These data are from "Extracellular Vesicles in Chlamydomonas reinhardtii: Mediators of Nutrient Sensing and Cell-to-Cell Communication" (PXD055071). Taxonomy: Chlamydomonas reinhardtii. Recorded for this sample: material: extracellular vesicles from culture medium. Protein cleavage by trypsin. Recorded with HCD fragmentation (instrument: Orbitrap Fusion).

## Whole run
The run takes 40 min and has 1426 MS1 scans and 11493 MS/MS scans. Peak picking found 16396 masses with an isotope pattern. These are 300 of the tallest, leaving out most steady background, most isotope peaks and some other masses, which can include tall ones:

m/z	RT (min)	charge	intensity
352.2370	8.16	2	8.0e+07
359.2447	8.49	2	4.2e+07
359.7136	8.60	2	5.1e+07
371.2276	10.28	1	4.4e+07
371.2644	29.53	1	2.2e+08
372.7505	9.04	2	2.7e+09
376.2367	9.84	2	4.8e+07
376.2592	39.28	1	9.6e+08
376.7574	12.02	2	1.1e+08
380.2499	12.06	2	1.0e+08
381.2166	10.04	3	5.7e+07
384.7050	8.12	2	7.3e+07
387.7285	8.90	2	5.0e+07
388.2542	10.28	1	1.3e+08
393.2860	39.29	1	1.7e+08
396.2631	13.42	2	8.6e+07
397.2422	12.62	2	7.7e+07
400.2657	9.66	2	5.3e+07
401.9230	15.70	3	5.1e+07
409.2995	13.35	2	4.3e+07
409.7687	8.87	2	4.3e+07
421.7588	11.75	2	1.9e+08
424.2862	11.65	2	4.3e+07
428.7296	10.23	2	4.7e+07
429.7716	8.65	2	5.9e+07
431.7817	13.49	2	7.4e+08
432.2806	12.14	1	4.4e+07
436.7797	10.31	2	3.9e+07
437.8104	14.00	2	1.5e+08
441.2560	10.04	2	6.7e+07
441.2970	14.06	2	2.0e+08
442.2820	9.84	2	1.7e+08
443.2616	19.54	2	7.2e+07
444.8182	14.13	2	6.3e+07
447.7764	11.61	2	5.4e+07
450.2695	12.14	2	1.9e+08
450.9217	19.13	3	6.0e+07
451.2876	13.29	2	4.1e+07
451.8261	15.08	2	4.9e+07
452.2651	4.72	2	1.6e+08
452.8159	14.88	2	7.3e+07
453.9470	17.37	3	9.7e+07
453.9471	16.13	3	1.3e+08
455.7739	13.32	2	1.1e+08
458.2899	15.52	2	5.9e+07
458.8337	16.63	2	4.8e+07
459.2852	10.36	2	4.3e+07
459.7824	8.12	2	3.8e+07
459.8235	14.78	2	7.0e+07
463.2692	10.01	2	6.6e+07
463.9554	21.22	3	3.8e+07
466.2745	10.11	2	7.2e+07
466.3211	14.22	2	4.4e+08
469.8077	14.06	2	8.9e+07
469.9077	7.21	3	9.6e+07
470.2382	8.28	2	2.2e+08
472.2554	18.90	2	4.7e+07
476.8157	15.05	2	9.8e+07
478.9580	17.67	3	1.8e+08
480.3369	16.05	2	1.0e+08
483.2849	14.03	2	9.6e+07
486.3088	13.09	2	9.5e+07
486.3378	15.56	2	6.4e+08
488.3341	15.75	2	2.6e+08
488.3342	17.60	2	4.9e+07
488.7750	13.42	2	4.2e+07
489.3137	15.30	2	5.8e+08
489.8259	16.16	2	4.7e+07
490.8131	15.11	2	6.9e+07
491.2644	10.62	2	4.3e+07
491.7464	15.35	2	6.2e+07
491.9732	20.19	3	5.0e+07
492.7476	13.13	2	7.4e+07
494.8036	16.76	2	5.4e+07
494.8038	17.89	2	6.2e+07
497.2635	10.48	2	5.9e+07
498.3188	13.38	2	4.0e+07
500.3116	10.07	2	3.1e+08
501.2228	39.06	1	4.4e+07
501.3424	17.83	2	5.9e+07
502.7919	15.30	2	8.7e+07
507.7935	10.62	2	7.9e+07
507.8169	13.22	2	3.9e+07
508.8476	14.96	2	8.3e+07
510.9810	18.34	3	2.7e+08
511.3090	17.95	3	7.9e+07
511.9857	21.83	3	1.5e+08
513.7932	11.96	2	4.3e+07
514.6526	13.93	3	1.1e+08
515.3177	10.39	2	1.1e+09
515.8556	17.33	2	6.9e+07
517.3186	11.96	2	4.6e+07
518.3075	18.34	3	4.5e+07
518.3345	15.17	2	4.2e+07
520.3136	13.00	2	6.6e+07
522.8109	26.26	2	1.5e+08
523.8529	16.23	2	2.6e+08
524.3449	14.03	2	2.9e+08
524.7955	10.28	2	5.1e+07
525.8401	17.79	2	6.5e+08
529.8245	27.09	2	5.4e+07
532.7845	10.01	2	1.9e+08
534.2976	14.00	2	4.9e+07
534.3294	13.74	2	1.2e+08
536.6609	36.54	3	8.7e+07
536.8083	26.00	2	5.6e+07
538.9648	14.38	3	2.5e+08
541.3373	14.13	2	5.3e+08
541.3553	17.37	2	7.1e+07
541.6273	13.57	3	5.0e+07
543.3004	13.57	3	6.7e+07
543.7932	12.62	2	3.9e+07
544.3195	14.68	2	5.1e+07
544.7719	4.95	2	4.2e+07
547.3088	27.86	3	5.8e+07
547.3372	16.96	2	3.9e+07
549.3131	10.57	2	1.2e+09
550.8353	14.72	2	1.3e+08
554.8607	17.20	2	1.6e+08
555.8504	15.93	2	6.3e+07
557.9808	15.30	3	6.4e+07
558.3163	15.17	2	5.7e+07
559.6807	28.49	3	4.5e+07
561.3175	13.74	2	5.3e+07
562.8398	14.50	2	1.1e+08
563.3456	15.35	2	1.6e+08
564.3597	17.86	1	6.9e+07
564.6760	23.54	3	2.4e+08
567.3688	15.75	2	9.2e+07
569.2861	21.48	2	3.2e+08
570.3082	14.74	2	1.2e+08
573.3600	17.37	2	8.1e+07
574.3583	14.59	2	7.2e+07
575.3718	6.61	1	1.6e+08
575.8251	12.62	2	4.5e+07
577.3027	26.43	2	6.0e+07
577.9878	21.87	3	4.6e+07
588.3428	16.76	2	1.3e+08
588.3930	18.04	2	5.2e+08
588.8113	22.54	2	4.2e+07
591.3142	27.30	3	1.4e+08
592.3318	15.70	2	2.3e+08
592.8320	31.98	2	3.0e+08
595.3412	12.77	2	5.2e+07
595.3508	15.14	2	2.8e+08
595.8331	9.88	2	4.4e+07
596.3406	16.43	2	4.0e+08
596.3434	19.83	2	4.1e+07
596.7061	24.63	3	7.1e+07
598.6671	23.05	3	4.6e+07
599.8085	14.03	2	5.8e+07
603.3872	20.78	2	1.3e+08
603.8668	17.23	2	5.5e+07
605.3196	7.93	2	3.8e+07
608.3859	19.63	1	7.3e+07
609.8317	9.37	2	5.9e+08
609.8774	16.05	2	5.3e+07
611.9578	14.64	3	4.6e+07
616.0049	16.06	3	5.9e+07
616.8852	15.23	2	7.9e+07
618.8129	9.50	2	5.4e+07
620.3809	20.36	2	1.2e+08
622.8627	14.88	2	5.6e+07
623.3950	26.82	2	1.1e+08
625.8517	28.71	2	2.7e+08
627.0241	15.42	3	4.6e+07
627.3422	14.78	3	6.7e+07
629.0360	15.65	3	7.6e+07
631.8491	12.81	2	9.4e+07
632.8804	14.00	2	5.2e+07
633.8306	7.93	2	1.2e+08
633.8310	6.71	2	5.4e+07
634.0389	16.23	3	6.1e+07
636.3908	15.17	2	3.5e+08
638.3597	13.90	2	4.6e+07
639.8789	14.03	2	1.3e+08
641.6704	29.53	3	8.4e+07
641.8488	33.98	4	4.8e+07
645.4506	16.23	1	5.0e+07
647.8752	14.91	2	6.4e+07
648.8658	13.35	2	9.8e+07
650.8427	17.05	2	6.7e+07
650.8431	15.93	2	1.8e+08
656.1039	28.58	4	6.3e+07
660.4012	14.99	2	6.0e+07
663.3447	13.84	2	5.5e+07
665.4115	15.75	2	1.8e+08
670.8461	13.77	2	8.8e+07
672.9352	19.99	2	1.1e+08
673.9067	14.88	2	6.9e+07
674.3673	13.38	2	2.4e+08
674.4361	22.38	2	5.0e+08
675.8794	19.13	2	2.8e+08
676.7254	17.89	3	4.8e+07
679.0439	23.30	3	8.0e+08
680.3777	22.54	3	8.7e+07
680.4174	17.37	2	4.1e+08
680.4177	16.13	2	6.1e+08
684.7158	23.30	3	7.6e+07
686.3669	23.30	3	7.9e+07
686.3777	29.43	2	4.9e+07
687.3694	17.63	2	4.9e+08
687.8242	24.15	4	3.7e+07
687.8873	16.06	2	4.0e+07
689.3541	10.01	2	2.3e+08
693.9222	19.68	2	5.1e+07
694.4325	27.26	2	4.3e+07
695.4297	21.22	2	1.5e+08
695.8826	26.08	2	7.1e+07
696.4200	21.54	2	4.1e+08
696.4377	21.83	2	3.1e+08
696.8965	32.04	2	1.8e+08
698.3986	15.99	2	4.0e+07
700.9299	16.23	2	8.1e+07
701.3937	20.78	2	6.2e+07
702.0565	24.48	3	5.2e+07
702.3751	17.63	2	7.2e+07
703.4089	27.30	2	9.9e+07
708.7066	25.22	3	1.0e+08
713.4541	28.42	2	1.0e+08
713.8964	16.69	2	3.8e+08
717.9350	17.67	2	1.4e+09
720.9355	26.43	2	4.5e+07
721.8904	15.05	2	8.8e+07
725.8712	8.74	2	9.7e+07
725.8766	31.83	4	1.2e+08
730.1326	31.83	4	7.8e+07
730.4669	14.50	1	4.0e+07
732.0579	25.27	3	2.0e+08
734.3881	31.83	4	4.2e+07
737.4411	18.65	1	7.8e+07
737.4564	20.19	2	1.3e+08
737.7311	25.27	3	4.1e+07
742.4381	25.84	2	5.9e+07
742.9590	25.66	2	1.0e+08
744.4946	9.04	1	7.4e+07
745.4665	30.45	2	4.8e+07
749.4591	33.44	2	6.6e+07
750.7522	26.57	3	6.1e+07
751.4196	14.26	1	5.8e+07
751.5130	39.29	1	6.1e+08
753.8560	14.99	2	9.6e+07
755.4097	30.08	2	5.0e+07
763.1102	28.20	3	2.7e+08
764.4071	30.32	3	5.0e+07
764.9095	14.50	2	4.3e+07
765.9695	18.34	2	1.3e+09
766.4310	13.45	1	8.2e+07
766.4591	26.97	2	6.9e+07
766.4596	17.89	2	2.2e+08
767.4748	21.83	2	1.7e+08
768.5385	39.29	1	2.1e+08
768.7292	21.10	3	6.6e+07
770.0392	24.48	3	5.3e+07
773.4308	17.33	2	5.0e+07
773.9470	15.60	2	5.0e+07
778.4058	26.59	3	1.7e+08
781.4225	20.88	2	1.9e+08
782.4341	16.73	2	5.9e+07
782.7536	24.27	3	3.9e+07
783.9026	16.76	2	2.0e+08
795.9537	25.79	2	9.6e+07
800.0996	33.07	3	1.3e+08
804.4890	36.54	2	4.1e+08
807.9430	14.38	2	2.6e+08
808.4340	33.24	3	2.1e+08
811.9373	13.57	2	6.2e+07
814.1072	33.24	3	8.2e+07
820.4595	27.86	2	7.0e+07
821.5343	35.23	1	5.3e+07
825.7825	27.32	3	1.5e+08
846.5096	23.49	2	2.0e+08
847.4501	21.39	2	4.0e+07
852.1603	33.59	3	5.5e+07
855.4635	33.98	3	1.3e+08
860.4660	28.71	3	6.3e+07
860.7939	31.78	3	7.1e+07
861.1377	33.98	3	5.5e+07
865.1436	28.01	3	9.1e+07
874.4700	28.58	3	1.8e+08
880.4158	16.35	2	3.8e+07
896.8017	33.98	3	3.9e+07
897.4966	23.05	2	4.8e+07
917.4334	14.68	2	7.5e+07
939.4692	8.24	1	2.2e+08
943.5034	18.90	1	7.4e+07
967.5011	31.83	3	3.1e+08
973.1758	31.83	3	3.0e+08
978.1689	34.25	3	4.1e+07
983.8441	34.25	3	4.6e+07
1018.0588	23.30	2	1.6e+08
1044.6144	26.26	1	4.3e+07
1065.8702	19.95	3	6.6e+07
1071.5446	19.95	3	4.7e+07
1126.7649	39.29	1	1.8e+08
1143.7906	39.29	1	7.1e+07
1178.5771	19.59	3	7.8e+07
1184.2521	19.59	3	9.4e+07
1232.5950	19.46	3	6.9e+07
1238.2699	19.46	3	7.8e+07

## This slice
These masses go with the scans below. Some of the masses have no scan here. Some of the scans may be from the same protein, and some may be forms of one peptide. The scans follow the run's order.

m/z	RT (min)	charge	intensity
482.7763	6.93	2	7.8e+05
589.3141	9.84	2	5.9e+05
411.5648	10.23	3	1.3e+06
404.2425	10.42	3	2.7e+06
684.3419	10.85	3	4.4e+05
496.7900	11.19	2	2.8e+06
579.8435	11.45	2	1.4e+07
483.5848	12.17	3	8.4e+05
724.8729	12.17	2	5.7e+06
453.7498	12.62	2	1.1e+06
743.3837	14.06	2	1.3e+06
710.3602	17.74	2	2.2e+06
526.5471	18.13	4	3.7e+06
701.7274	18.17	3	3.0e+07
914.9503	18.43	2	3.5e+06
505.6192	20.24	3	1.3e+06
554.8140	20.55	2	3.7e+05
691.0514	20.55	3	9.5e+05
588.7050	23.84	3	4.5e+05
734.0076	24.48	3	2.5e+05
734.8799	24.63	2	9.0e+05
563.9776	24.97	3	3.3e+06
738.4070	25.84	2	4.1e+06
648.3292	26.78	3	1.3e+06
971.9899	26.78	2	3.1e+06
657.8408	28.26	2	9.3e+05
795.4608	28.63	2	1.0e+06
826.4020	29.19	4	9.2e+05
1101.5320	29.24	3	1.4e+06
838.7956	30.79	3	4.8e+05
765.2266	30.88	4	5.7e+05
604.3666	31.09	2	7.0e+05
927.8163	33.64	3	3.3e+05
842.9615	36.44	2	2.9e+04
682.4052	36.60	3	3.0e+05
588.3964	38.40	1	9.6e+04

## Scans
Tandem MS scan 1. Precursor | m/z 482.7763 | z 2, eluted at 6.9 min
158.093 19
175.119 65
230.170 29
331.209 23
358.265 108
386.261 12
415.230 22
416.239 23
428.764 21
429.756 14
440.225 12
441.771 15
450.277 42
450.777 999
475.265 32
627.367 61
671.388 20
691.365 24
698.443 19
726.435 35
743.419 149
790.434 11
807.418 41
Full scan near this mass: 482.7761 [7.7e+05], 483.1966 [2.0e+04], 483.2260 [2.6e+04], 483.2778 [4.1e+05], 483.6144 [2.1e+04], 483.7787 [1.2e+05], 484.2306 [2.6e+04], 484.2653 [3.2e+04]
Ion assignments: y1 +R (175.119) | y3 +GV (331.209) | b2 +[TMT6plex]-GV (386.261) | b5 +M[Oxidation]TG (691.365) | b6 +V (790.434) | y1-NH3 (158.093) | y4-NH3 (415.230) | b5-CH4SO (627.367) | b6-CH4SO (726.435) | a2 (358.265) | precursor-CH4SO^2+ (450.777) | intact tag (230.170)
Proposed sequence: [TMT6plex]-GVM[Oxidation]TGVR (0.99)

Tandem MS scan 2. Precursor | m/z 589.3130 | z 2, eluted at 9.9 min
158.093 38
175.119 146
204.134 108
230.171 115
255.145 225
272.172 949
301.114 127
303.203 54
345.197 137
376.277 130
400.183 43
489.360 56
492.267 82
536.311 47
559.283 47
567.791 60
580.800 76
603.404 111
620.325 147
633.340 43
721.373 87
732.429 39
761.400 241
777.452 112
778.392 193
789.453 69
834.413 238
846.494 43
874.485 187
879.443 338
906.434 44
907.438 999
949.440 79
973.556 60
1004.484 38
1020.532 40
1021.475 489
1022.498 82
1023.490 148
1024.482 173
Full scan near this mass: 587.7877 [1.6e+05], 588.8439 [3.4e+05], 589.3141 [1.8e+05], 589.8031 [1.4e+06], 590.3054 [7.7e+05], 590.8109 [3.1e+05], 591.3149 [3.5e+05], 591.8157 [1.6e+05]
Ion assignments: none
Proposed sequence: no reliable match

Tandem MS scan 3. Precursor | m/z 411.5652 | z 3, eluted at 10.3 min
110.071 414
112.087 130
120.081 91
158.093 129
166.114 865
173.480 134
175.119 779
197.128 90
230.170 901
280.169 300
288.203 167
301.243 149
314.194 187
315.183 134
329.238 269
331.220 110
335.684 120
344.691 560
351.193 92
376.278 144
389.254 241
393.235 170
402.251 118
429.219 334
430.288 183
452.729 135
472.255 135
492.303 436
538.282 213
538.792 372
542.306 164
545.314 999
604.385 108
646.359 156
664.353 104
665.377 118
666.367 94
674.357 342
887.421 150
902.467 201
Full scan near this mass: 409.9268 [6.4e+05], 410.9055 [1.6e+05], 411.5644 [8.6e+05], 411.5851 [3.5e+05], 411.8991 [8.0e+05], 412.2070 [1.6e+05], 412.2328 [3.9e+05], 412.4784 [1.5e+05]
Ion assignments: y1 +R (175.119) | y2 +R (331.220) | y2^2+ (166.114) | y4^2+ +LD (280.169) | y5^2+ +E (344.691) | y7^2+ +TD (452.729) | b1 +[TMT6plex]-V (329.238) | b2 +T (430.288) | b3 +D (545.314) | b4 +E (674.357) | b6 +LD (902.467) | y1-NH3 (158.093) | y2-NH3 (314.194) | y3-NH3 (429.219) | y4-NH3 (542.306) | y5-H2O^2+ (335.684) | y7-NH3 (887.421) | a1 (301.243) | a4 (646.359) | imm R-NH3 (112.087) | intact tag (230.170)
Proposed sequence: [TMT6plex]-VTDELDRR (0.99)

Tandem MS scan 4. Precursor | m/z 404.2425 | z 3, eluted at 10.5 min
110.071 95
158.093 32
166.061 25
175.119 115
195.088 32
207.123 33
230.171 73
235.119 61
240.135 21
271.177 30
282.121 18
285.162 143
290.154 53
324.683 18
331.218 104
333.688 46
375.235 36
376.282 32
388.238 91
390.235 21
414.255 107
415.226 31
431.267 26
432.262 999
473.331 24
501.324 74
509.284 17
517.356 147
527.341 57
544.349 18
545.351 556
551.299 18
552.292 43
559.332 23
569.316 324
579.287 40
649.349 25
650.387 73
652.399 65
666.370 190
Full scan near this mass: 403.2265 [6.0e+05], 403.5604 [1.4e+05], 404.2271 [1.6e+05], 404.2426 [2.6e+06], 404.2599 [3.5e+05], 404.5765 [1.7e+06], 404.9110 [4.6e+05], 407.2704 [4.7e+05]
Ion assignments: y1 +R (175.119) | y3 +SL (375.235) | y5 +HG (569.316) | y5^2+ (285.162) | y6 +P (666.370) | y6^2+ (333.688) | b1 +[TMT6plex]-T (331.218) | b2 +T (432.262) | b3 +L (545.351) | b5^2+ +PH (390.235) | y1-NH3 (158.093) | y2-NH3 (271.177) | y4-NH3 (415.226) | y5-NH3 (552.292) | y6-NH3 (649.349) | y6-H2O^2+ (324.683) | b2-H2O (414.255) | b3-H2O (527.341) | a3 (517.356) | internal-HG (195.088) | internal-PH-CO (207.123) | internal-PH (235.119) | internal-HGS (282.121) | imm H (110.071) | intact tag (230.171)
Proposed sequence: [TMT6plex]-TTLPHGSLR (0.99)

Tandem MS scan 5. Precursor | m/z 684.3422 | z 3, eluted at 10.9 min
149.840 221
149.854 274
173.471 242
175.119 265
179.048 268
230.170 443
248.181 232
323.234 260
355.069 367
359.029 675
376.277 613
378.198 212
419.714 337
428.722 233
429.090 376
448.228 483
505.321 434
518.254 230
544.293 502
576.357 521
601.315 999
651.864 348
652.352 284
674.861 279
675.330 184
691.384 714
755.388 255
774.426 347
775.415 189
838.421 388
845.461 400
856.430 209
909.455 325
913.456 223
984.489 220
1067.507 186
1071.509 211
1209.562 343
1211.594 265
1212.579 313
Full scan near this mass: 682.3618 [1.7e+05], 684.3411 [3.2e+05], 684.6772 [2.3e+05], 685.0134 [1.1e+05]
Ion assignments: y1 +K[TMT6plex] (376.277) | y2 +E (505.321) | y3 +A (576.357) | y4 +D (691.384) | y5 +M[Oxidation] (838.421) | y5^2+ (419.714) | y6 +A (909.455) | y8 +SA (1067.507) | b4 (544.293) | b5 +G (601.315) | b7 +PG (755.388) | b8 +T (856.430) | b9 +G (913.456) | b10 +A (984.489) | b11 +S (1071.509) | y6-CH4SO (845.461) | intact tag (230.170)
Proposed sequence: [TMT6plex]-GDAAGPGTGASAAM[Oxidation]DAEK[TMT6plex] (0.99)

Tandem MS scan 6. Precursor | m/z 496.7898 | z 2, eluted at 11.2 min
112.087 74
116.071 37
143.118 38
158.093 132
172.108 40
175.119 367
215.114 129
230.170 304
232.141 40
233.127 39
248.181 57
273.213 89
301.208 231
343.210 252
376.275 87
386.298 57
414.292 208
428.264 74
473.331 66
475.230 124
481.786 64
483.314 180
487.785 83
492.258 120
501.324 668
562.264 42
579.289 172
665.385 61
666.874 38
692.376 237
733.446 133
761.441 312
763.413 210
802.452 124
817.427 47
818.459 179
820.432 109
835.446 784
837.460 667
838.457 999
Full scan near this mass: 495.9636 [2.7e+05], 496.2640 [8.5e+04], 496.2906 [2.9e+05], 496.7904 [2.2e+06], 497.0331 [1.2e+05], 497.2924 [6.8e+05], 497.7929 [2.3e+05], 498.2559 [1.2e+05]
Ion assignments: y1 +R (175.119) | y2 +G (232.141) | y4 +PY (492.258) | y5 +S (579.289) | y6 +I (692.376) | b1 +[TMT6plex]-A (301.208) | b2 +I (414.292) | b3 +S (501.324) | b5 +PY (761.441) | b6 +G (818.459) | y1-NH3 (158.093) | y2-NH3 (215.114) | y4-NH3 (475.230) | y5-NH3 (562.264) | b3-H2O (483.314) | a1 (273.213) | a2 (386.298) | a3 (473.331) | a5 (733.446) | precursor-H2O^2+ (487.785) | imm R-NH3 (112.087) | intact tag (230.170)
Proposed sequence: [TMT6plex]-AISPYGR (0.98)

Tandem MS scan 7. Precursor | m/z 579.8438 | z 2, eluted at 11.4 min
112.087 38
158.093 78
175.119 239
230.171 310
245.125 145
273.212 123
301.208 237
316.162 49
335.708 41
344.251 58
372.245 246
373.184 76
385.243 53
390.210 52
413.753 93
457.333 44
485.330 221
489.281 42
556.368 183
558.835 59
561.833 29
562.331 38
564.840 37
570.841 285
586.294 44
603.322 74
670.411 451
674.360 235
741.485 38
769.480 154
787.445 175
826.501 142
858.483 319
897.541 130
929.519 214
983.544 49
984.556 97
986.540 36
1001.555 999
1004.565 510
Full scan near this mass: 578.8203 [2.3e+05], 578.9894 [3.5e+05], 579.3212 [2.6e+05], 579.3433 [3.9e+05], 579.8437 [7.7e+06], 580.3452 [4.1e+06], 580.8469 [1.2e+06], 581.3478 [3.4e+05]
Ion assignments: y1 +R (175.119) | y4 +GAS (390.210) | y5 +V (489.281) | y6 +N (603.322) | y7 +A (674.360) | y8 +I (787.445) | y9 +A (858.483) | b1 +[TMT6plex]-A (301.208) | b2 +A (372.245) | b3 +I (485.330) | b4 +A (556.368) | b5 +N (670.411) | b6 +V (769.480) | b7 +G (826.501) | b8 +A (897.541) | y1-NH3 (158.093) | y2-NH3 (245.125) | y3-NH3 (316.162) | y4-NH3 (373.184) | y6-NH3 (586.294) | a1 (273.212) | a2 (344.251) | a3 (457.333) | a6 (741.485) | precursor-H2O^2+ (570.841) | imm R-NH3 (112.087) | intact tag (230.171)
Proposed sequence: [TMT6plex]-AAIANVGASR (0.99)

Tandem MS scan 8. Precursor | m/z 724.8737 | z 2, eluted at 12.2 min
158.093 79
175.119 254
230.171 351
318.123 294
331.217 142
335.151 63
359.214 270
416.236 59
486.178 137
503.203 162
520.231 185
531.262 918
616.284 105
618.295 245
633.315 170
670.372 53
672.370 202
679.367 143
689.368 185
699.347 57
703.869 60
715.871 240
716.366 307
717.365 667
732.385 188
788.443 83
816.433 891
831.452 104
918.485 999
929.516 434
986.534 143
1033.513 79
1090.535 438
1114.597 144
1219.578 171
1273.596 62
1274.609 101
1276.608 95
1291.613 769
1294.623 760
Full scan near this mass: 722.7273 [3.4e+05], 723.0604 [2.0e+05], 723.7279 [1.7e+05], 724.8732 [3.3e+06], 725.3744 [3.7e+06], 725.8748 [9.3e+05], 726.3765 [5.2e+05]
Ion assignments: y1 +R (175.119) | y2 +C[Carbamidomethyl] (335.151) | y4 +GQ (520.231) | y5 +I (633.315) | y6 +V (732.385) | y7 +V (831.452) | y8 +S (918.485) | y9 +D (1033.513) | y10 +G (1090.535) | b1 +[TMT6plex]-E (359.214) | b2 +G (416.236) | b3 +D (531.262) | b4 +S (618.295) | b5 +V (717.365) | b6 +V (816.433) | b7 +I (929.516) | b8 +G (986.534) | b9 +Q (1114.597) | y1-NH3 (158.093) | y2-NH3 (318.123) | y4-NH3 (503.203) | y5-NH3 (616.284) | b5-H2O (699.347) | a1 (331.217) | a5 (689.368) | a6 (788.443) | precursor-H2O^2+ (715.871) | precursor-NH3^2+ (716.366) | intact tag (230.171)
Proposed sequence: [TMT6plex]-EGDSVVIGQC[Carbamidomethyl]R (0.99)

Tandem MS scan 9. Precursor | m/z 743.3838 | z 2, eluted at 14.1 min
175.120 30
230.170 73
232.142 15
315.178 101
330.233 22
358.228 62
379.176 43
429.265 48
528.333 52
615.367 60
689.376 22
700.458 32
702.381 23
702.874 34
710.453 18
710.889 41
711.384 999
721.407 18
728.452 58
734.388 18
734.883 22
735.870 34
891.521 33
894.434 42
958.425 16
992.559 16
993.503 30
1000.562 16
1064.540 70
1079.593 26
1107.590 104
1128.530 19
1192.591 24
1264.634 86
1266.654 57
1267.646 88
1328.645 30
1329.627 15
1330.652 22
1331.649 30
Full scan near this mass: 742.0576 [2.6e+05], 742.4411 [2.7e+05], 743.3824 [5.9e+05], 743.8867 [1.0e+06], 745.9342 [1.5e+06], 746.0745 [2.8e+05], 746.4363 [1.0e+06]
Ion assignments: y1 +R (175.120) | y2 +G (232.142) | y3 +M[Oxidation] (379.176) | y8 (958.425) | y10 +AV (1128.530) | b1 +[TMT6plex]-Q (358.228) | b2 +A (429.265) | b3 +V (528.333) | b4 +S (615.367) | b5 +I (728.452) | b6 +Y (891.521) | b7 +T (992.559) | b8 +D (1107.590) | y3-CH4SO (315.178) | y8-CH4SO (894.434) | y9-CH4SO (993.503) | y10-CH4SO (1064.540) | a1 (330.233) | a5 (700.458) | a8 (1079.593) | precursor-CH4SO^2+ (711.384) | intact tag (230.170)
Proposed sequence: [TMT6plex]-QAVSIYTDM[Oxidation]GR (0.99)

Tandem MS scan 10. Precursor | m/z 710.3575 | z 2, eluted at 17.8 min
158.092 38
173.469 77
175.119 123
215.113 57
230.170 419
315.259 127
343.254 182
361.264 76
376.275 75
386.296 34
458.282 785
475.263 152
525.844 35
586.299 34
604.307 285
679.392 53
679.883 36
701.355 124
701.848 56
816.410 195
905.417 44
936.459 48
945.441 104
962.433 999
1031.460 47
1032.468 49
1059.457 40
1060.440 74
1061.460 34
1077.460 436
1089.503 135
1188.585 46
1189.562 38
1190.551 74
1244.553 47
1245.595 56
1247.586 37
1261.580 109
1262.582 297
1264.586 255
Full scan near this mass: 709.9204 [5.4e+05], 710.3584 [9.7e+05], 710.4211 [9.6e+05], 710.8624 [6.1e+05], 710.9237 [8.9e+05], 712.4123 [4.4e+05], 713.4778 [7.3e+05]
Ion assignments: y1 +R (175.119) | y5 (475.263) | y6 +E (604.307) | y8 +WD (905.417) | y9 +G (962.433) | y10 +N[Deamidated] (1077.460) | b1 +[TMT6plex]-I (343.254) | b2 +N[Deamidated] (458.282) | b5 +GWD (816.410) | b8 +ESG (1089.503) | b9 +V (1188.585) | b10 +G (1245.595) | y1-NH3 (158.092) | y2-NH3 (215.113) | y6-H2O (586.299) | y10-H2O (1059.457) | y10-NH3 (1060.440) | a1 (315.259) | precursor-H2O^2+ (701.355) | precursor-NH3^2+ (701.848) | intact tag (230.170)
Proposed sequence: [TMT6plex]-IN[Deamidated]GWDESGVGR (0.99)

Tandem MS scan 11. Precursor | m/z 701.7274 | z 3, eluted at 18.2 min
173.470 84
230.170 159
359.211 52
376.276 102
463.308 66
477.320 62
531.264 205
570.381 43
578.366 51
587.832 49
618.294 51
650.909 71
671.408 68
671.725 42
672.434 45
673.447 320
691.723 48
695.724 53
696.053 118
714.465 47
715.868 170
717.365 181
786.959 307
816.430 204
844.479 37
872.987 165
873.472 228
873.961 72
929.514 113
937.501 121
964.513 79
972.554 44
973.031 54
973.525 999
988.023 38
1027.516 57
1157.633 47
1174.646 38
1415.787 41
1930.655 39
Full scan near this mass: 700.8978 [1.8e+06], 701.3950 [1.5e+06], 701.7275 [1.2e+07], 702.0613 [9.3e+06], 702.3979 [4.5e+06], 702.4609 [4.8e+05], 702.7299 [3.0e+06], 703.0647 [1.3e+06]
Relative to scan 8, the neutral mass is about 654.43 Da heavier. Shared peaks include that scan's b1, b3, b4, b5, b6 and b7.
Ion assignments: y1 +K[TMT6plex] (376.276) | y2 +S (463.308) | y4 +PL (673.447) | y8^2+ (587.832) | y12^2+ (786.959) | y13^2+ +D (844.479) | y14^2+ +G (872.987) | b1 +[TMT6plex]-E (359.211) | b3 +GD (531.264) | b4 +S (618.294) | b5 +V (717.365) | b6 +V (816.430) | b7 +I (929.514) | b11^2+ (715.868) | y6-NH3 (972.554) | y8-NH3 (1157.633) | precursor-H2O^3+ (695.724) | precursor-NH3^3+ (696.053) | intact tag (230.170)
Proposed sequence: [TMT6plex]-EGDSVVIGQC[Carbamidomethyl]RPLSK[TMT6plex] (0.99)

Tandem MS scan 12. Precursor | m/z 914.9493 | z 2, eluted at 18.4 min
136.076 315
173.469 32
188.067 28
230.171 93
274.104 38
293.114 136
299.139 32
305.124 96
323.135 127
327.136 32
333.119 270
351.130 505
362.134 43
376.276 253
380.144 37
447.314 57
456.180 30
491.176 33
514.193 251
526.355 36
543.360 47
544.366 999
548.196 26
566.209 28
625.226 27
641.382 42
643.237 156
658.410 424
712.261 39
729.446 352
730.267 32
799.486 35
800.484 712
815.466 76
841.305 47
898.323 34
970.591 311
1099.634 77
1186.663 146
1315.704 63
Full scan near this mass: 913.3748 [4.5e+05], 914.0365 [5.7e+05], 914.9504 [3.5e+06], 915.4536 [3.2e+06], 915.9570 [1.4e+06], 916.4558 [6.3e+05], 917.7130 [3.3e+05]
Ion assignments: none
Proposed sequence: not identified

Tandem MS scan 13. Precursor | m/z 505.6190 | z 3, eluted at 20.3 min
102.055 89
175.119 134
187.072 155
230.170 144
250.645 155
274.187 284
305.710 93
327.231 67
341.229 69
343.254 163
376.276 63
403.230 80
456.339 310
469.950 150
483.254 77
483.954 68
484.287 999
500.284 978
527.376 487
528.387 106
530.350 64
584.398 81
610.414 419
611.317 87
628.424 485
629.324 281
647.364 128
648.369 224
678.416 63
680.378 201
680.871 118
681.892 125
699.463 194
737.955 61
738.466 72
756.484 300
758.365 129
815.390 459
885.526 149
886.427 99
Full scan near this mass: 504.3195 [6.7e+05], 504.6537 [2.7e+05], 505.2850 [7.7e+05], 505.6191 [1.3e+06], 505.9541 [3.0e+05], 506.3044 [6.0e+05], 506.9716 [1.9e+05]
Ion assignments: y1 +R (175.119) | y2 +V (274.187) | y3 +E (403.230) | y4 +P (500.284) | y4^2+ (250.645) | y5 +E (629.324) | y6 +E (758.365) | y7 +G (815.390) | y8 +A (886.427) | b1 +[TMT6plex]-L (343.254) | b2 +L (456.339) | b3 +A (527.376) | b4 +T (628.424) | b5 +A (699.463) | b6 +G (756.484) | b7 +E (885.526) | y4-NH3 (483.254) | y5-H2O (611.317) | b4-H2O (610.414) | b6-H2O (738.466) | internal-GE (187.072) | imm E (102.055) | intact tag (230.170)
Proposed sequence: [TMT6plex]-LLATAGEEPEVR with an M+1 precursor (0.99)

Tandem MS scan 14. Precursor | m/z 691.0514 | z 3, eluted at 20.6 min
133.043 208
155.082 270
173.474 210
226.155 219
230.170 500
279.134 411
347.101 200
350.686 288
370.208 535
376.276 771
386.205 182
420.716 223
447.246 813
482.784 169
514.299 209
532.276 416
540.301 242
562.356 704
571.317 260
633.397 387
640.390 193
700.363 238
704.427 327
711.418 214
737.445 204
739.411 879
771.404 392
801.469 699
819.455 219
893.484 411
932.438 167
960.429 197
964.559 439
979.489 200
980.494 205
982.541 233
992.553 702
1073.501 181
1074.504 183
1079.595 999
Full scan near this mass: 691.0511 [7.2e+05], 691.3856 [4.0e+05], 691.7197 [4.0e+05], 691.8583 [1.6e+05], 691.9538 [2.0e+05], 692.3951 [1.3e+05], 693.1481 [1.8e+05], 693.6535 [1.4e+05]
Ion assignments: y2 +PY (279.134) | y4 +TK[TMT6plex] (737.445) | y7 +GST (982.541) | y8 +P (1079.595) | y8^2+ (540.301) | b2 +[TMT6plex]-HF (514.299) | b3 +G (571.317) | b5 +PA (739.411) | b5^2+ (370.208) | b7 +PG (893.484) | b7^2+ (447.246) | b8 +V (992.553) | a5 (711.418) | a8 (964.559) | internal-GP (155.082) | internal-PGSTTK[TMT6plex] (801.469) | intact tag (230.170)
Proposed sequence: [TMT6plex]-HFGPAPGVPGSTTK[TMT6plex]PY (0.99)

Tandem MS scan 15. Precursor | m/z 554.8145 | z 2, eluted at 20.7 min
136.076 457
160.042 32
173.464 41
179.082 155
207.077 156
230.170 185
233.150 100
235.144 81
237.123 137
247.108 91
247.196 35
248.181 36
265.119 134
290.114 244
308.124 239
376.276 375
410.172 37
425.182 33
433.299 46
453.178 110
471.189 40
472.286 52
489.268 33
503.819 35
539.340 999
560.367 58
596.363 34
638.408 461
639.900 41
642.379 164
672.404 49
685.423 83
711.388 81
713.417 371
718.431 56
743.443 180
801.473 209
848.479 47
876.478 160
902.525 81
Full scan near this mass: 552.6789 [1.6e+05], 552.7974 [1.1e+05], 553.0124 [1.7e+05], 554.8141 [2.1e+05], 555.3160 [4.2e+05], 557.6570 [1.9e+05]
Ion assignments: y2 +TL (233.150) | b5 (642.379) | b6 +A (713.417) | b7 +Y (876.478) | a6 (685.423) | a7 (848.479) | imm Y (136.076) | intact tag (230.170)
Proposed sequence: [TMT6plex]-VQAGGAYTL (0.45) / other (0.55)

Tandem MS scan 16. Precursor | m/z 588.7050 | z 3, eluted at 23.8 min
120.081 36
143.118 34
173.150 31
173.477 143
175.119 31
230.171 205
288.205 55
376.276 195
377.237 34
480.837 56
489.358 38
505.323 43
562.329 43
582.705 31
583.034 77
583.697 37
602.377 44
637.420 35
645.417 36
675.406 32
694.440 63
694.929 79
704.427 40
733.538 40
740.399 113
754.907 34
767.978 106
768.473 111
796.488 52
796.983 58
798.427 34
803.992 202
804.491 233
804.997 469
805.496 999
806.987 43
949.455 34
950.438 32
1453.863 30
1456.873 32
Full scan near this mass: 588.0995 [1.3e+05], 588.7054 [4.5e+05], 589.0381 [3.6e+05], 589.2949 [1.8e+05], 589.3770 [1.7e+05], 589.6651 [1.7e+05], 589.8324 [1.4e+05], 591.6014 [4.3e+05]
Ion assignments: y1 +K[TMT6plex] (376.276) | y2 +K[TMT6plex] (733.538) | y4^2+ +QV (480.837) | y7^2+ +ALE (637.420) | y8^2+ +N (694.440) | b1 +[TMT6plex]-F (377.237) | b4 +NAL (675.406) | b8^2+ (694.929) | precursor-H2O^3+ (582.705) | precursor-NH3^3+ (583.034) | imm F (120.081) | intact tag (230.171)
Proposed sequence: [TMT6plex]-FNALEQVK[TMT6plex]K[TMT6plex] (0.99)

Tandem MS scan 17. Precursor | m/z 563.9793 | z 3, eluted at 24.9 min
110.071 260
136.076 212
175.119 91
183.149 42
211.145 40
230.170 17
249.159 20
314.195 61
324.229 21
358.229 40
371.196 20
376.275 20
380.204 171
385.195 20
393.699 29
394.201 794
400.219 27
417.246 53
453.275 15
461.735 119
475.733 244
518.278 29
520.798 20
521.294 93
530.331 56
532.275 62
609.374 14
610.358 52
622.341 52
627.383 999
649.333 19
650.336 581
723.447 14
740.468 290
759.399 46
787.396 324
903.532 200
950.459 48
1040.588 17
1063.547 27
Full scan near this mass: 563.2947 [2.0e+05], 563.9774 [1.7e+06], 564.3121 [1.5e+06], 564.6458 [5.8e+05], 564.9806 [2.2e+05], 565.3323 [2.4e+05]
Ion assignments: y1 +R (175.119) | y3 +LE (417.246) | y4 +I (530.331) | y5 +P (627.383) | y5^2+ (314.195) | y6 +L (740.468) | y7 +Y (903.532) | y8 +H (1040.588) | y8^2+ (520.798) | b1 +[TMT6plex]-Q (358.229) | b2 +Y (521.294) | b3 +E (650.336) | b4 +H (787.396) | b4^2+ (394.201) | b5 +Y (950.459) | b5^2+ (475.733) | b6 +L (1063.547) | b6^2+ (532.275) | y3-NH3 (400.219) | y5-H2O (609.374) | y5-NH3 (610.358) | y6-NH3 (723.447) | b4-H2O^2+ (385.195) | a3 (622.341) | a4 (759.399) | internal-LP-CO (183.149) | internal-LP (211.145) | internal-LPI (324.229) | imm H (110.071) | imm Y (136.076) | intact tag (230.170)
Proposed sequence: [TMT6plex]-QYEHYLPILER (0.99)

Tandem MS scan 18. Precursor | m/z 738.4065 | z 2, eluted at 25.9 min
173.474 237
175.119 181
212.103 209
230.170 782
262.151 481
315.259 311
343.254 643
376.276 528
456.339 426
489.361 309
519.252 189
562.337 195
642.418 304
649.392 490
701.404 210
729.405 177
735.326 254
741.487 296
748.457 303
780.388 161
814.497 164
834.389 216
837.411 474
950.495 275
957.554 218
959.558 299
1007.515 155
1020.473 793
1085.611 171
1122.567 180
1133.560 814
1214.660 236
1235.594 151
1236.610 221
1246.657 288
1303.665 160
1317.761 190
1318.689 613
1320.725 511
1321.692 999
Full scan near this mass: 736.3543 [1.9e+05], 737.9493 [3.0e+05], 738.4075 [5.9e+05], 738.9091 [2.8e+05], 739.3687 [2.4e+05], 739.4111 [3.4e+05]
Ion assignments: y1 +R (175.119) | y2 +S (262.151) | y4 +QE (519.252) | y6 +SE (735.326) | y7 +V (834.389) | y8 +W (1020.473) | y9 +I (1133.560) | b1 +[TMT6plex]-L (343.254) | b2 +I (456.339) | b3 +W (642.418) | b4 +V (741.487) | b6 +SE (957.554) | b7 +Q (1085.611) | b8 +E (1214.660) | a1 (315.259) | precursor-H2O^2+ (729.405) | intact tag (230.170)
Proposed sequence: [TMT6plex]-LIWVSEQESR (0.99)

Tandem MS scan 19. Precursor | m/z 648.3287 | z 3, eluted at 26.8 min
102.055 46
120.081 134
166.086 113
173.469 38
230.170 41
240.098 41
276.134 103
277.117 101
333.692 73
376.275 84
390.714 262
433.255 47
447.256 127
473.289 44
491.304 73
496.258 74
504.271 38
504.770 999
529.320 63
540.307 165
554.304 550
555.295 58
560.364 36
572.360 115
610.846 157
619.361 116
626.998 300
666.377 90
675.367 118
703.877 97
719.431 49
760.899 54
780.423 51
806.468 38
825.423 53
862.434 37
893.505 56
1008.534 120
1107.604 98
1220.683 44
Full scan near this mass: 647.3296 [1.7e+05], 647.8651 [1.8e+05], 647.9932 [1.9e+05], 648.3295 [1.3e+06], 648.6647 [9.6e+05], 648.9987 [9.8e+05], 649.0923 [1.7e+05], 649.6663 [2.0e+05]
Ion assignments: y1 +F (166.086) | b3 +[TMT6plex]-LGE (529.320) | b4 +H (666.377) | b4^2+ (333.692) | b5 +N (780.423) | b5^2+ (390.714) | b6 +I (893.505) | b6^2+ (447.256) | b7 +D (1008.534) | b7^2+ (504.770) | b8 +V (1107.604) | b8^2+ (554.304) | b9 +L (1220.683) | b9^2+ (610.846) | b10^2+ +E (675.367) | b11^2+ +G (703.877) | b12^2+ +N (760.899) | b13^2+ +E (825.423) | y2-H2O (276.134) | y2-NH3 (277.117) | b7-NH3^2+ (496.258) | imm E (102.055) | imm F (120.081) | intact tag (230.170)
Proposed sequence: [TMT6plex]-LGEHNIDVLEGNEQF (0.99)

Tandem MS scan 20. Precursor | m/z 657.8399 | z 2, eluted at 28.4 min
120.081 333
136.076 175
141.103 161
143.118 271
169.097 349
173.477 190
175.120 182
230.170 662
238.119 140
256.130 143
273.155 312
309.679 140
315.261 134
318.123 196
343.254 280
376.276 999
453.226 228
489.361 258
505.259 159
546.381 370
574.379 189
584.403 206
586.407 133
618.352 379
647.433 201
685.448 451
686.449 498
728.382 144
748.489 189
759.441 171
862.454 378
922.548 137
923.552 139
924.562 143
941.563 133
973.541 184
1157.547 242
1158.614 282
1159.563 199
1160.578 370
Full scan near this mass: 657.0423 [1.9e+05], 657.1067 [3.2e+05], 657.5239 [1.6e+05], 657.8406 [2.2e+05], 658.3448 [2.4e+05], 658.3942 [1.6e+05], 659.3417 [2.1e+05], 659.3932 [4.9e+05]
Ion assignments: y1 +R (175.120) | y3 +MF (453.226) | b1 +[TMT6plex]-L (343.254) | b5 (862.454) | a1 (315.261) | imm F (120.081) | intact tag (230.170)
Proposed sequence: [TMT6plex]-LFQEDMFR (0.85) / other (0.15)

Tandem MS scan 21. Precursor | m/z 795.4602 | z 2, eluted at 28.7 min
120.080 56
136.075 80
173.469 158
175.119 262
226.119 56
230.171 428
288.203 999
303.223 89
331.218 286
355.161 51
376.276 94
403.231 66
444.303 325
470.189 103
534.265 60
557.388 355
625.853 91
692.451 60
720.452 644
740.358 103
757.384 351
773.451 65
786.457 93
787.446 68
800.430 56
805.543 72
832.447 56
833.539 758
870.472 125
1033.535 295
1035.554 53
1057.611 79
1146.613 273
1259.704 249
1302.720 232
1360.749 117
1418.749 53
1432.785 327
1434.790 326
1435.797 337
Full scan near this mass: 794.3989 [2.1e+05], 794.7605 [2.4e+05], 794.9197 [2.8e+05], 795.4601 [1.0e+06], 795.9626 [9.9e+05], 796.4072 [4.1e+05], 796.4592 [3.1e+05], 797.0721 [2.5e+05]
Ion assignments: y1 +R (175.119) | y2 +L (288.203) | y3 +D (403.231) | y6 +PQE (757.384) | y7 +I (870.472) | y8 +Y (1033.535) | y9 +L (1146.613) | y10 +I (1259.704) | b1 +[TMT6plex]-T (331.218) | b2 +I (444.303) | b3 +L (557.388) | b4 +Y (720.452) | b5 +I (833.539) | b9 (1302.720) | y6-NH3 (740.358) | a1 (303.223) | a4 (692.451) | a5 (805.543) | precursor-H2O^2+ (786.457) | internal-PQ (226.119) | internal-PQE (355.161) | internal-PQED (470.189) | imm Y (136.075) | intact tag (230.171)
Proposed sequence: [TMT6plex]-TILYIPQEDLR (0.99)

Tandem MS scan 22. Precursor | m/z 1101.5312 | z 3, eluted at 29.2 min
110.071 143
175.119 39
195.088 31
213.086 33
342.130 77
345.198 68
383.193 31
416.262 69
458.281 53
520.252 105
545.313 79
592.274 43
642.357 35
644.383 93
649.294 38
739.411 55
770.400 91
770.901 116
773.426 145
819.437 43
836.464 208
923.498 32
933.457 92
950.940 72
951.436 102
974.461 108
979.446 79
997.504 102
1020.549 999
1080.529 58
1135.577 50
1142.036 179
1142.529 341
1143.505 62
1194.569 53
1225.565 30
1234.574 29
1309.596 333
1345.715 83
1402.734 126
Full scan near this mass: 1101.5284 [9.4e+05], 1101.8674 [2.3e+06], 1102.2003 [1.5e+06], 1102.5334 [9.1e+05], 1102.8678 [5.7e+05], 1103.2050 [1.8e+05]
Ion assignments: y1 +R (175.119) | y4 +GAL (416.262) | y6 +PE (642.357) | y7 +P (739.411) | y8 +P (836.464) | y9 +S (923.498) | y10 +P (1020.549) | y11 +D (1135.577) | y13 +PL (1345.715) | y14 +G (1402.734) | y15^2+ +H (770.400) | y19^2+ (997.504) | b1 +[TMT6plex]-D (345.198) | b2 +L (458.281) | b3 +S (545.313) | b4 +V (644.383) | b5 +E (773.426) | b6 +C[Carbamidomethyl] (933.457) | b7 +F (1080.529) | b8 +N (1194.569) | b9 +D (1309.596) | b14^2+ (950.940) | b15^2+ +G (979.446) | b18^2+ +PLD (1142.036) | y8-NH3 (819.437) | b20-NH3^2+ (1225.565) | internal-HG (195.088) | internal-DP (213.086) | internal-PDE (342.130) | internal-GPLD (383.193) | internal-PDEIH (592.274) | internal-PDEIHG (649.294) | imm H (110.071) | y15^2+ isotope (770.901) | b14^2+ isotope (951.436) | b18^2+ isotope (1142.529)
Proposed sequence: [TMT6plex]-DLSVEC[Carbamidomethyl]FNDPDEIHGPLDPSPPPEGALR (0.99)

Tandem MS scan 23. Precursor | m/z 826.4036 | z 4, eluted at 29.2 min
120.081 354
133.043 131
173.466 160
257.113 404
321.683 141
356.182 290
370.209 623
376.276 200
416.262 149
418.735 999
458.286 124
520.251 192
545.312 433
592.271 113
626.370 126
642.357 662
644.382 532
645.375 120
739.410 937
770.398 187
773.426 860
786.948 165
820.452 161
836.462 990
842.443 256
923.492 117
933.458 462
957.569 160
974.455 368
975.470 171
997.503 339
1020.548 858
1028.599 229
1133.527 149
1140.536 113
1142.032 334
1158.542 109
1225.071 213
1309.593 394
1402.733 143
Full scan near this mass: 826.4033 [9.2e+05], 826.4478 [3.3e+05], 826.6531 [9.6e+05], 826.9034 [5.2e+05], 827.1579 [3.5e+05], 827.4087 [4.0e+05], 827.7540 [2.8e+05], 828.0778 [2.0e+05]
Same neutral mass as scan 22, at another charge and at about the same time. Shared peaks include scan 22's y6, y7, y8, y9, y10, y14, y15^2+ and y19^2+.
Ion assignments: y4 (416.262) | y6 +PE (642.357) | y6^2+ (321.683) | y7 +P (739.410) | y7^2+ (370.209) | y8 +P (836.462) | y8^2+ (418.735) | y9 +S (923.492) | y10 +P (1020.548) | y14 (1402.733) | y15^2+ +H (770.398) | y19^2+ (997.503) | b2 +[TMT6plex]-DL (458.286) | b3 +S (545.312) | b4 +V (644.382) | b5 +E (773.426) | b6 +C[Carbamidomethyl] (933.458) | b9 +FND (1309.593) | b18^2+ (1142.032) | b4-H2O (626.370) | b20-H2O^2+ (1225.071) | internal-PDEIH (592.271) | imm F (120.081) | imm C(cam) (133.043)
Proposed sequence: [TMT6plex]-DLSVEC[Carbamidomethyl]FNDPDEIHGPLDPSPPPEGALR (0.99)

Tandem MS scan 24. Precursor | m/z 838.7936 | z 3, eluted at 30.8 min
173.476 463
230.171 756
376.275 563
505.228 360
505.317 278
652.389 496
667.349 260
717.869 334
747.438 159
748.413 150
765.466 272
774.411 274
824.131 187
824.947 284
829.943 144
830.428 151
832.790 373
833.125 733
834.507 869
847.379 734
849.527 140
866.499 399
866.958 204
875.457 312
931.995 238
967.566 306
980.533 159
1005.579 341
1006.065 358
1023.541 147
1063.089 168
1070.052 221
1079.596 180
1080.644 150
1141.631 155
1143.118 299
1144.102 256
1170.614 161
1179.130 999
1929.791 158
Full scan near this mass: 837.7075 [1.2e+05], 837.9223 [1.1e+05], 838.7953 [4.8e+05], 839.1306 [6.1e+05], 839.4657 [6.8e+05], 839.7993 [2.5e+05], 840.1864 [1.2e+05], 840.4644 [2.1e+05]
Ion assignments: y1 +K[TMT6plex] (376.275) | y2 +E (505.317) | y3 +F (652.389) | y4 +I (765.466) | y6 +TT (967.566) | y7 +L (1080.644) | y10^2+ +K[TMT6plex]ET (834.507) | y13^2+ +IND (1005.579) | y14^2+ +D (1063.089) | b2 +[TMT6plex]-C[Carbamidomethyl]D (505.228) | b5 +IND (847.379) | b7^2+ +K[TMT6plex]E (667.349) | b8^2+ +T (717.869) | b9^2+ +L (774.411) | b11^2+ +TT (875.457) | b12^2+ +I (931.995) | b14^2+ +FE (1070.052) | precursor-H2O^3+ (832.790) | precursor-NH3^3+ (833.125) | intact tag (230.171)
Proposed sequence: [TMT6plex]-C[Carbamidomethyl]DINDK[TMT6plex]ETLTTIFEK[TMT6plex] (0.99)

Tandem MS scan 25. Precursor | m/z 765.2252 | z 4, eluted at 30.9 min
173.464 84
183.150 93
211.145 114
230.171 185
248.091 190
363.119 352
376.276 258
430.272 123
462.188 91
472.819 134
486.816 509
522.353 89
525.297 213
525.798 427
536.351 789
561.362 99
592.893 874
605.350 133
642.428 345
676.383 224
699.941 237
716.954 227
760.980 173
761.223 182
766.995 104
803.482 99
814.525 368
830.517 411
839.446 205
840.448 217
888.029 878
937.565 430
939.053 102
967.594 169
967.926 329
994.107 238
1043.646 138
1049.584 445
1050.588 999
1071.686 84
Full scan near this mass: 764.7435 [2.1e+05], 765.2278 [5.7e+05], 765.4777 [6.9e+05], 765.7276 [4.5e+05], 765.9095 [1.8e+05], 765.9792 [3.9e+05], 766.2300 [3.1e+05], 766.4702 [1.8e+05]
Ion assignments: y1 +K[TMT6plex] (376.276) | y5 (814.525) | y9^2+ (716.954) | y12^2+ +GAV (830.517) | y13^2+ +N[Deamidated] (888.029) | y14^2+ +V (937.565) | y15^2+ +L (994.107) | y16^2+ +V (1043.646) | b4^2+ (430.272) | b5^2+ +L (486.816) | b6 +V (1071.686) | b6^2+ (536.351) | b7^2+ +L (592.893) | b8^2+ +V (642.428) | b9^2+ +N[Deamidated] (699.941) | precursor-NH3^4+ (760.980) | intact tag (230.171)
Proposed sequence: [TMT6plex]-K[TMT6plex]GNTLVLVN[Deamidated]GAVGGFK[TMT6plex]PVIEK[TMT6plex] (0.90)

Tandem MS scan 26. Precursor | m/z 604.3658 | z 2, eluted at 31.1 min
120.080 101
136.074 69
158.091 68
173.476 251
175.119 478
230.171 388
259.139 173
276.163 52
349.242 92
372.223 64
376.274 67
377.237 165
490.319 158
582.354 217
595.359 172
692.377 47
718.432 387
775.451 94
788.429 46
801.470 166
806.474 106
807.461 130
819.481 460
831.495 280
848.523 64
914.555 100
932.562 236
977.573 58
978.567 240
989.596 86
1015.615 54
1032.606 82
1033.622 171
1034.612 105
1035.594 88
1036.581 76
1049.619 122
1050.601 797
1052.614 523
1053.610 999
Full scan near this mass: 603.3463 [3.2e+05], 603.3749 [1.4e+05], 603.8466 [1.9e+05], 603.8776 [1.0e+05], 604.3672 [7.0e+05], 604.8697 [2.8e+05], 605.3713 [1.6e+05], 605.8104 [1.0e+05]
Ion assignments: y1 +R (175.119) | y2 +T (276.163) | y7 (831.495) | b1 +[TMT6plex]-F (377.237) | b2 +L (490.319) | b4 +DI (718.432) | b5 +T (819.481) | b6 +L (932.562) | b7 +T (1033.622) | y1-NH3 (158.091) | y2-NH3 (259.139) | y3-NH3 (372.223) | b5-H2O (801.470) | b6-H2O (914.555) | b7-H2O (1015.615) | a1 (349.242) | precursor-H2O^2+ (595.359) | imm F (120.080) | intact tag (230.171)
Proposed sequence: [TMT6plex]-FLDITLTR (0.99)

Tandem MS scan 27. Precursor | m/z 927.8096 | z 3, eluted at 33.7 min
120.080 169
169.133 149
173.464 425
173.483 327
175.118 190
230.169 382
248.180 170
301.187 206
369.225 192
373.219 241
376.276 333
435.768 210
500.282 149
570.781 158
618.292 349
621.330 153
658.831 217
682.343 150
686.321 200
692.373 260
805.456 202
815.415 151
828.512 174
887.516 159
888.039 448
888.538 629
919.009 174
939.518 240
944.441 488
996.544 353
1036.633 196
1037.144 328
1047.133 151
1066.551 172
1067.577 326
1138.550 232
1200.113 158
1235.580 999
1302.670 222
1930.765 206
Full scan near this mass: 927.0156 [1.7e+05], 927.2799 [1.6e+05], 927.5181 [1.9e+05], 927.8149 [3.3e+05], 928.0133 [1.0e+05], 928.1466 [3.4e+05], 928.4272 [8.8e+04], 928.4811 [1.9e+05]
Ion assignments: y1 +R (175.118) | y4 +PEV (500.282) | y9 (939.518) | y10 +G (996.544) | y11 +A (1067.577) | b6 (944.441) | y15-H2O^2+ (682.343) | imm F (120.080) | intact tag (230.169)
Proposed sequence: [TMT6plex]-AFAYDM[Oxidation]PVFLADGAAGPGTALPEVR (0.90)

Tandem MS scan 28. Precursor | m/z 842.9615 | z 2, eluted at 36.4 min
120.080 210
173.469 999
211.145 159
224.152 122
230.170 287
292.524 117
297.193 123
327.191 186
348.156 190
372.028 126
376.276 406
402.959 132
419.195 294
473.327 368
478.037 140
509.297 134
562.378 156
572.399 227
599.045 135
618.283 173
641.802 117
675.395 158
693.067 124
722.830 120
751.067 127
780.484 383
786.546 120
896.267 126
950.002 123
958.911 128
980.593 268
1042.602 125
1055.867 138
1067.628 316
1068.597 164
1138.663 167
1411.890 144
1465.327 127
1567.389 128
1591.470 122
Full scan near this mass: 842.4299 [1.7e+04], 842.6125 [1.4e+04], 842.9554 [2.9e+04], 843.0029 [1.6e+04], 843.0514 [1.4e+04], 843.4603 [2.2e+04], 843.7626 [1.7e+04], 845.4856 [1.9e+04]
Ion assignments: y1 +K[TMT6plex] (376.276) | y3 +SV (562.378) | y5 +FA (780.484) | y7 +SL (980.593) | y8 +S (1067.628) | y9 +A (1138.663) | b3 +[Acetyl]-SAF (348.156) | b4 +A (419.195) | b6 +QA (618.283) | imm F (120.080) | intact tag (230.170)
Proposed sequence: [Acetyl]-SAFAQASSLFASVK[TMT6plex] (0.99)

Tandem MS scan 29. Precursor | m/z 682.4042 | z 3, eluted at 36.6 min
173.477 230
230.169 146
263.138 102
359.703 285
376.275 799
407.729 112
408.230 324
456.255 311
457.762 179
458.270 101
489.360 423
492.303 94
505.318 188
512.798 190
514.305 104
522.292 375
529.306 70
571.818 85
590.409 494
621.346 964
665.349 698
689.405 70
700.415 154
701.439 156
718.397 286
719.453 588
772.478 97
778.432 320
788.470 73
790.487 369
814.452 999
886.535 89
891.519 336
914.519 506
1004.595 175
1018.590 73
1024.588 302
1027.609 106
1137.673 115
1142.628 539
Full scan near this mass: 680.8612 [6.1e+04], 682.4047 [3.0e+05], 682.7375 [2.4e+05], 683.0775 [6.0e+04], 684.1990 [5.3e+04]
Ion assignments: y1 +K[TMT6plex] (376.275) | y2 +L (489.360) | y3 +T (590.409) | y4 +E (719.453) | y5 +A (790.487) | y7 +DL (1018.590) | b2 +[TMT6plex]-YV (492.303) | b3 +E (621.346) | b4 +P (718.397) | b6 +PV (914.519) | b7 +L (1027.609) | b8 +D (1142.628) | y4-H2O (701.439) | y5-H2O (772.478) | internal-PPVLD (522.292) | intact tag (230.169)
Proposed sequence: [TMT6plex]-YVEPPVLDLAETLK[TMT6plex] (0.99)

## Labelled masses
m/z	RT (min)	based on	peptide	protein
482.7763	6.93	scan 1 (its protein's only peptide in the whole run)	[TMT6plex]-GVM[Oxidation]TGVR	DOMON domain-containing protein (A0A2K3DNU6) (rests on one peptide)
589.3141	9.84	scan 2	unassigned	-
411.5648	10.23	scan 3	[TMT6plex]-VTDELDRR	DHC10
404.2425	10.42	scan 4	[TMT6plex]-TTLPHGSLR	SRCR domain-containing protein (A0A2K3E279)
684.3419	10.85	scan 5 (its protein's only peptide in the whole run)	[TMT6plex]-GDAAGPGTGASAAM[Oxidation]DAEK[TMT6plex]	IFT57 (rests on one peptide)
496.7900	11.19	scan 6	[TMT6plex]-AISPYGR	UDP-glucose 4-epimerase (A8J9S9)
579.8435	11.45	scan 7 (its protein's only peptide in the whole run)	[TMT6plex]-AAIANVGASR	Sugar phosphate transporter domain-containing protein (A8HN02) (rests on one peptide)
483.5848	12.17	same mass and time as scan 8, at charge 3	[TMT6plex]-EGDSVVIGQC[Carbamidomethyl]R	Small ribosomal subunit protein uS17 N-terminal domain-containing protein (A8JHC3)
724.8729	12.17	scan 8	[TMT6plex]-EGDSVVIGQC[Carbamidomethyl]R	Small ribosomal subunit protein uS17 N-terminal domain-containing protein (A8JHC3)
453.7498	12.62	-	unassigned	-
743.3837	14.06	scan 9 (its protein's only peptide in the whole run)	[TMT6plex]-QAVSIYTDM[Oxidation]GR	Uncharacterized protein (A8I1Y7) (rests on one peptide)
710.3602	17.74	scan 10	[TMT6plex]-IN[Deamidated]GWDESGVGR	Glycosyl transferase CAP10 domain-containing protein (A0A2K3DFW8)
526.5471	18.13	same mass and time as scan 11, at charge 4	[TMT6plex]-EGDSVVIGQC[Carbamidomethyl]RPLSK[TMT6plex]	Small ribosomal subunit protein uS17 N-terminal domain-containing protein (A8JHC3)
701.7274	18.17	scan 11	[TMT6plex]-EGDSVVIGQC[Carbamidomethyl]RPLSK[TMT6plex]	Small ribosomal subunit protein uS17 N-terminal domain-containing protein (A8JHC3)
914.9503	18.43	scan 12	unassigned	-
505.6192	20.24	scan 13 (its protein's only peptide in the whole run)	[TMT6plex]-LLATAGEEPEVR with an M+1 precursor	Uncharacterized protein (A0A2K3DI66) (rests on one peptide)
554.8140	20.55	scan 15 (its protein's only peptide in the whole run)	[TMT6plex]-VQAGGAYTL (only a guess)	Uncharacterized protein (A8HY08), if the peptide is right (rests on one peptide)
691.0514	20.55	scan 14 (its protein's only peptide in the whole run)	[TMT6plex]-HFGPAPGVPGSTTK[TMT6plex]PY	Large ribosomal subunit protein uL15/eL18 domain-containing protein (A8IKZ2) (rests on one peptide)
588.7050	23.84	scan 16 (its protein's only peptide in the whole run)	[TMT6plex]-FNALEQVK[TMT6plex]K[TMT6plex]	psbE (rests on one peptide)
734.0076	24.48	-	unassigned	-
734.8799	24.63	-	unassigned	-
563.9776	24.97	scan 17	[TMT6plex]-QYEHYLPILER	Glycosyl transferase CAP10 domain-containing protein (A0A2K3DFW8)
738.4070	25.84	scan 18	[TMT6plex]-LIWVSEQESR	Pherophorin domain-containing protein (A8IA98)
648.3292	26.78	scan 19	[TMT6plex]-LGEHNIDVLEGNEQF	Trypsin (P00761) of Sus scrofa, a contaminant
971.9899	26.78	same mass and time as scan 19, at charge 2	[TMT6plex]-LGEHNIDVLEGNEQF	Trypsin (P00761) of Sus scrofa, a contaminant
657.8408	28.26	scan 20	[TMT6plex]-LFQEDMFR	UDP-glucose 4-epimerase (A8J9S9)
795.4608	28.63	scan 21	[TMT6plex]-TILYIPQEDLR	DHC10
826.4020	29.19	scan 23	[TMT6plex]-DLSVEC[Carbamidomethyl]FNDPDEIHGPLDPSPPPEGALR	SRCR domain-containing protein (A0A2K3E279)
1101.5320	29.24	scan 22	[TMT6plex]-DLSVEC[Carbamidomethyl]FNDPDEIHGPLDPSPPPEGALR	SRCR domain-containing protein (A0A2K3E279)
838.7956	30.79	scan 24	[TMT6plex]-C[Carbamidomethyl]DINDK[TMT6plex]ETLTTIFEK[TMT6plex]	UDP-glucose 4-epimerase (A8J9S9)
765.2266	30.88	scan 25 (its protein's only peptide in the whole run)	[TMT6plex]-K[TMT6plex]GNTLVLVN[Deamidated]GAVGGFK[TMT6plex]PVIEK[TMT6plex]	Uncharacterized protein (A8I1E4) (rests on one peptide)
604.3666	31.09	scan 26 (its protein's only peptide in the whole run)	[TMT6plex]-FLDITLTR	CTP synthase (A0A2K3DF88) (rests on one peptide)
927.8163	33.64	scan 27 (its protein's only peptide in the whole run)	[TMT6plex]-AFAYDM[Oxidation]PVFLADGAAGPGTALPEVR	Protein kinase domain-containing protein (A0A2K3E389) (rests on one peptide)
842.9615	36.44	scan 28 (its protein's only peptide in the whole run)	[Acetyl]-SAFAQASSLFASVK[TMT6plex]	Glycolipid transfer protein domain-containing protein (A0A2K3D402) (rests on one peptide)
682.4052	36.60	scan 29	[TMT6plex]-YVEPPVLDLAETLK[TMT6plex]	DHC10
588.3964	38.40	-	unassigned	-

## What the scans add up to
- Scans 3, 21 and 29: 3 peptides of Dynein-1-beta heavy chain, flagellar inner arm I1 complex (DHC10, Q9MBF8). These scans cover residues 179-189, 3902-3915 and 4135-4142 of its 4513 residues.
- Scans 4, 22 and 23: 2 peptides of SRCR domain-containing protein (CHLRE_02g099350v5, A0A2K3E279). These scans cover residues 312-320 and 496-523 of its 1350 residues.
- Scans 6, 20 and 24: 3 peptides of UDP-glucose 4-epimerase (CHLRE_04g214502v5, A8J9S9). These scans cover residues 65-79, 152-158 and 161-168 of its 349 residues.
- Scans 8 and 11: 2 peptides of Small ribosomal subunit protein uS17 N-terminal domain-containing protein (CHLRE_12g514500v5, A8JHC3). These scans cover residues 119-133 of its 156 residues.
- Scans 10 and 17: 2 peptides of Glycosyl transferase CAP10 domain-containing protein (CHLRE_09g414150v5, A0A2K3DFW8). These scans cover residues 234-244 and 302-312 of its 420 residues.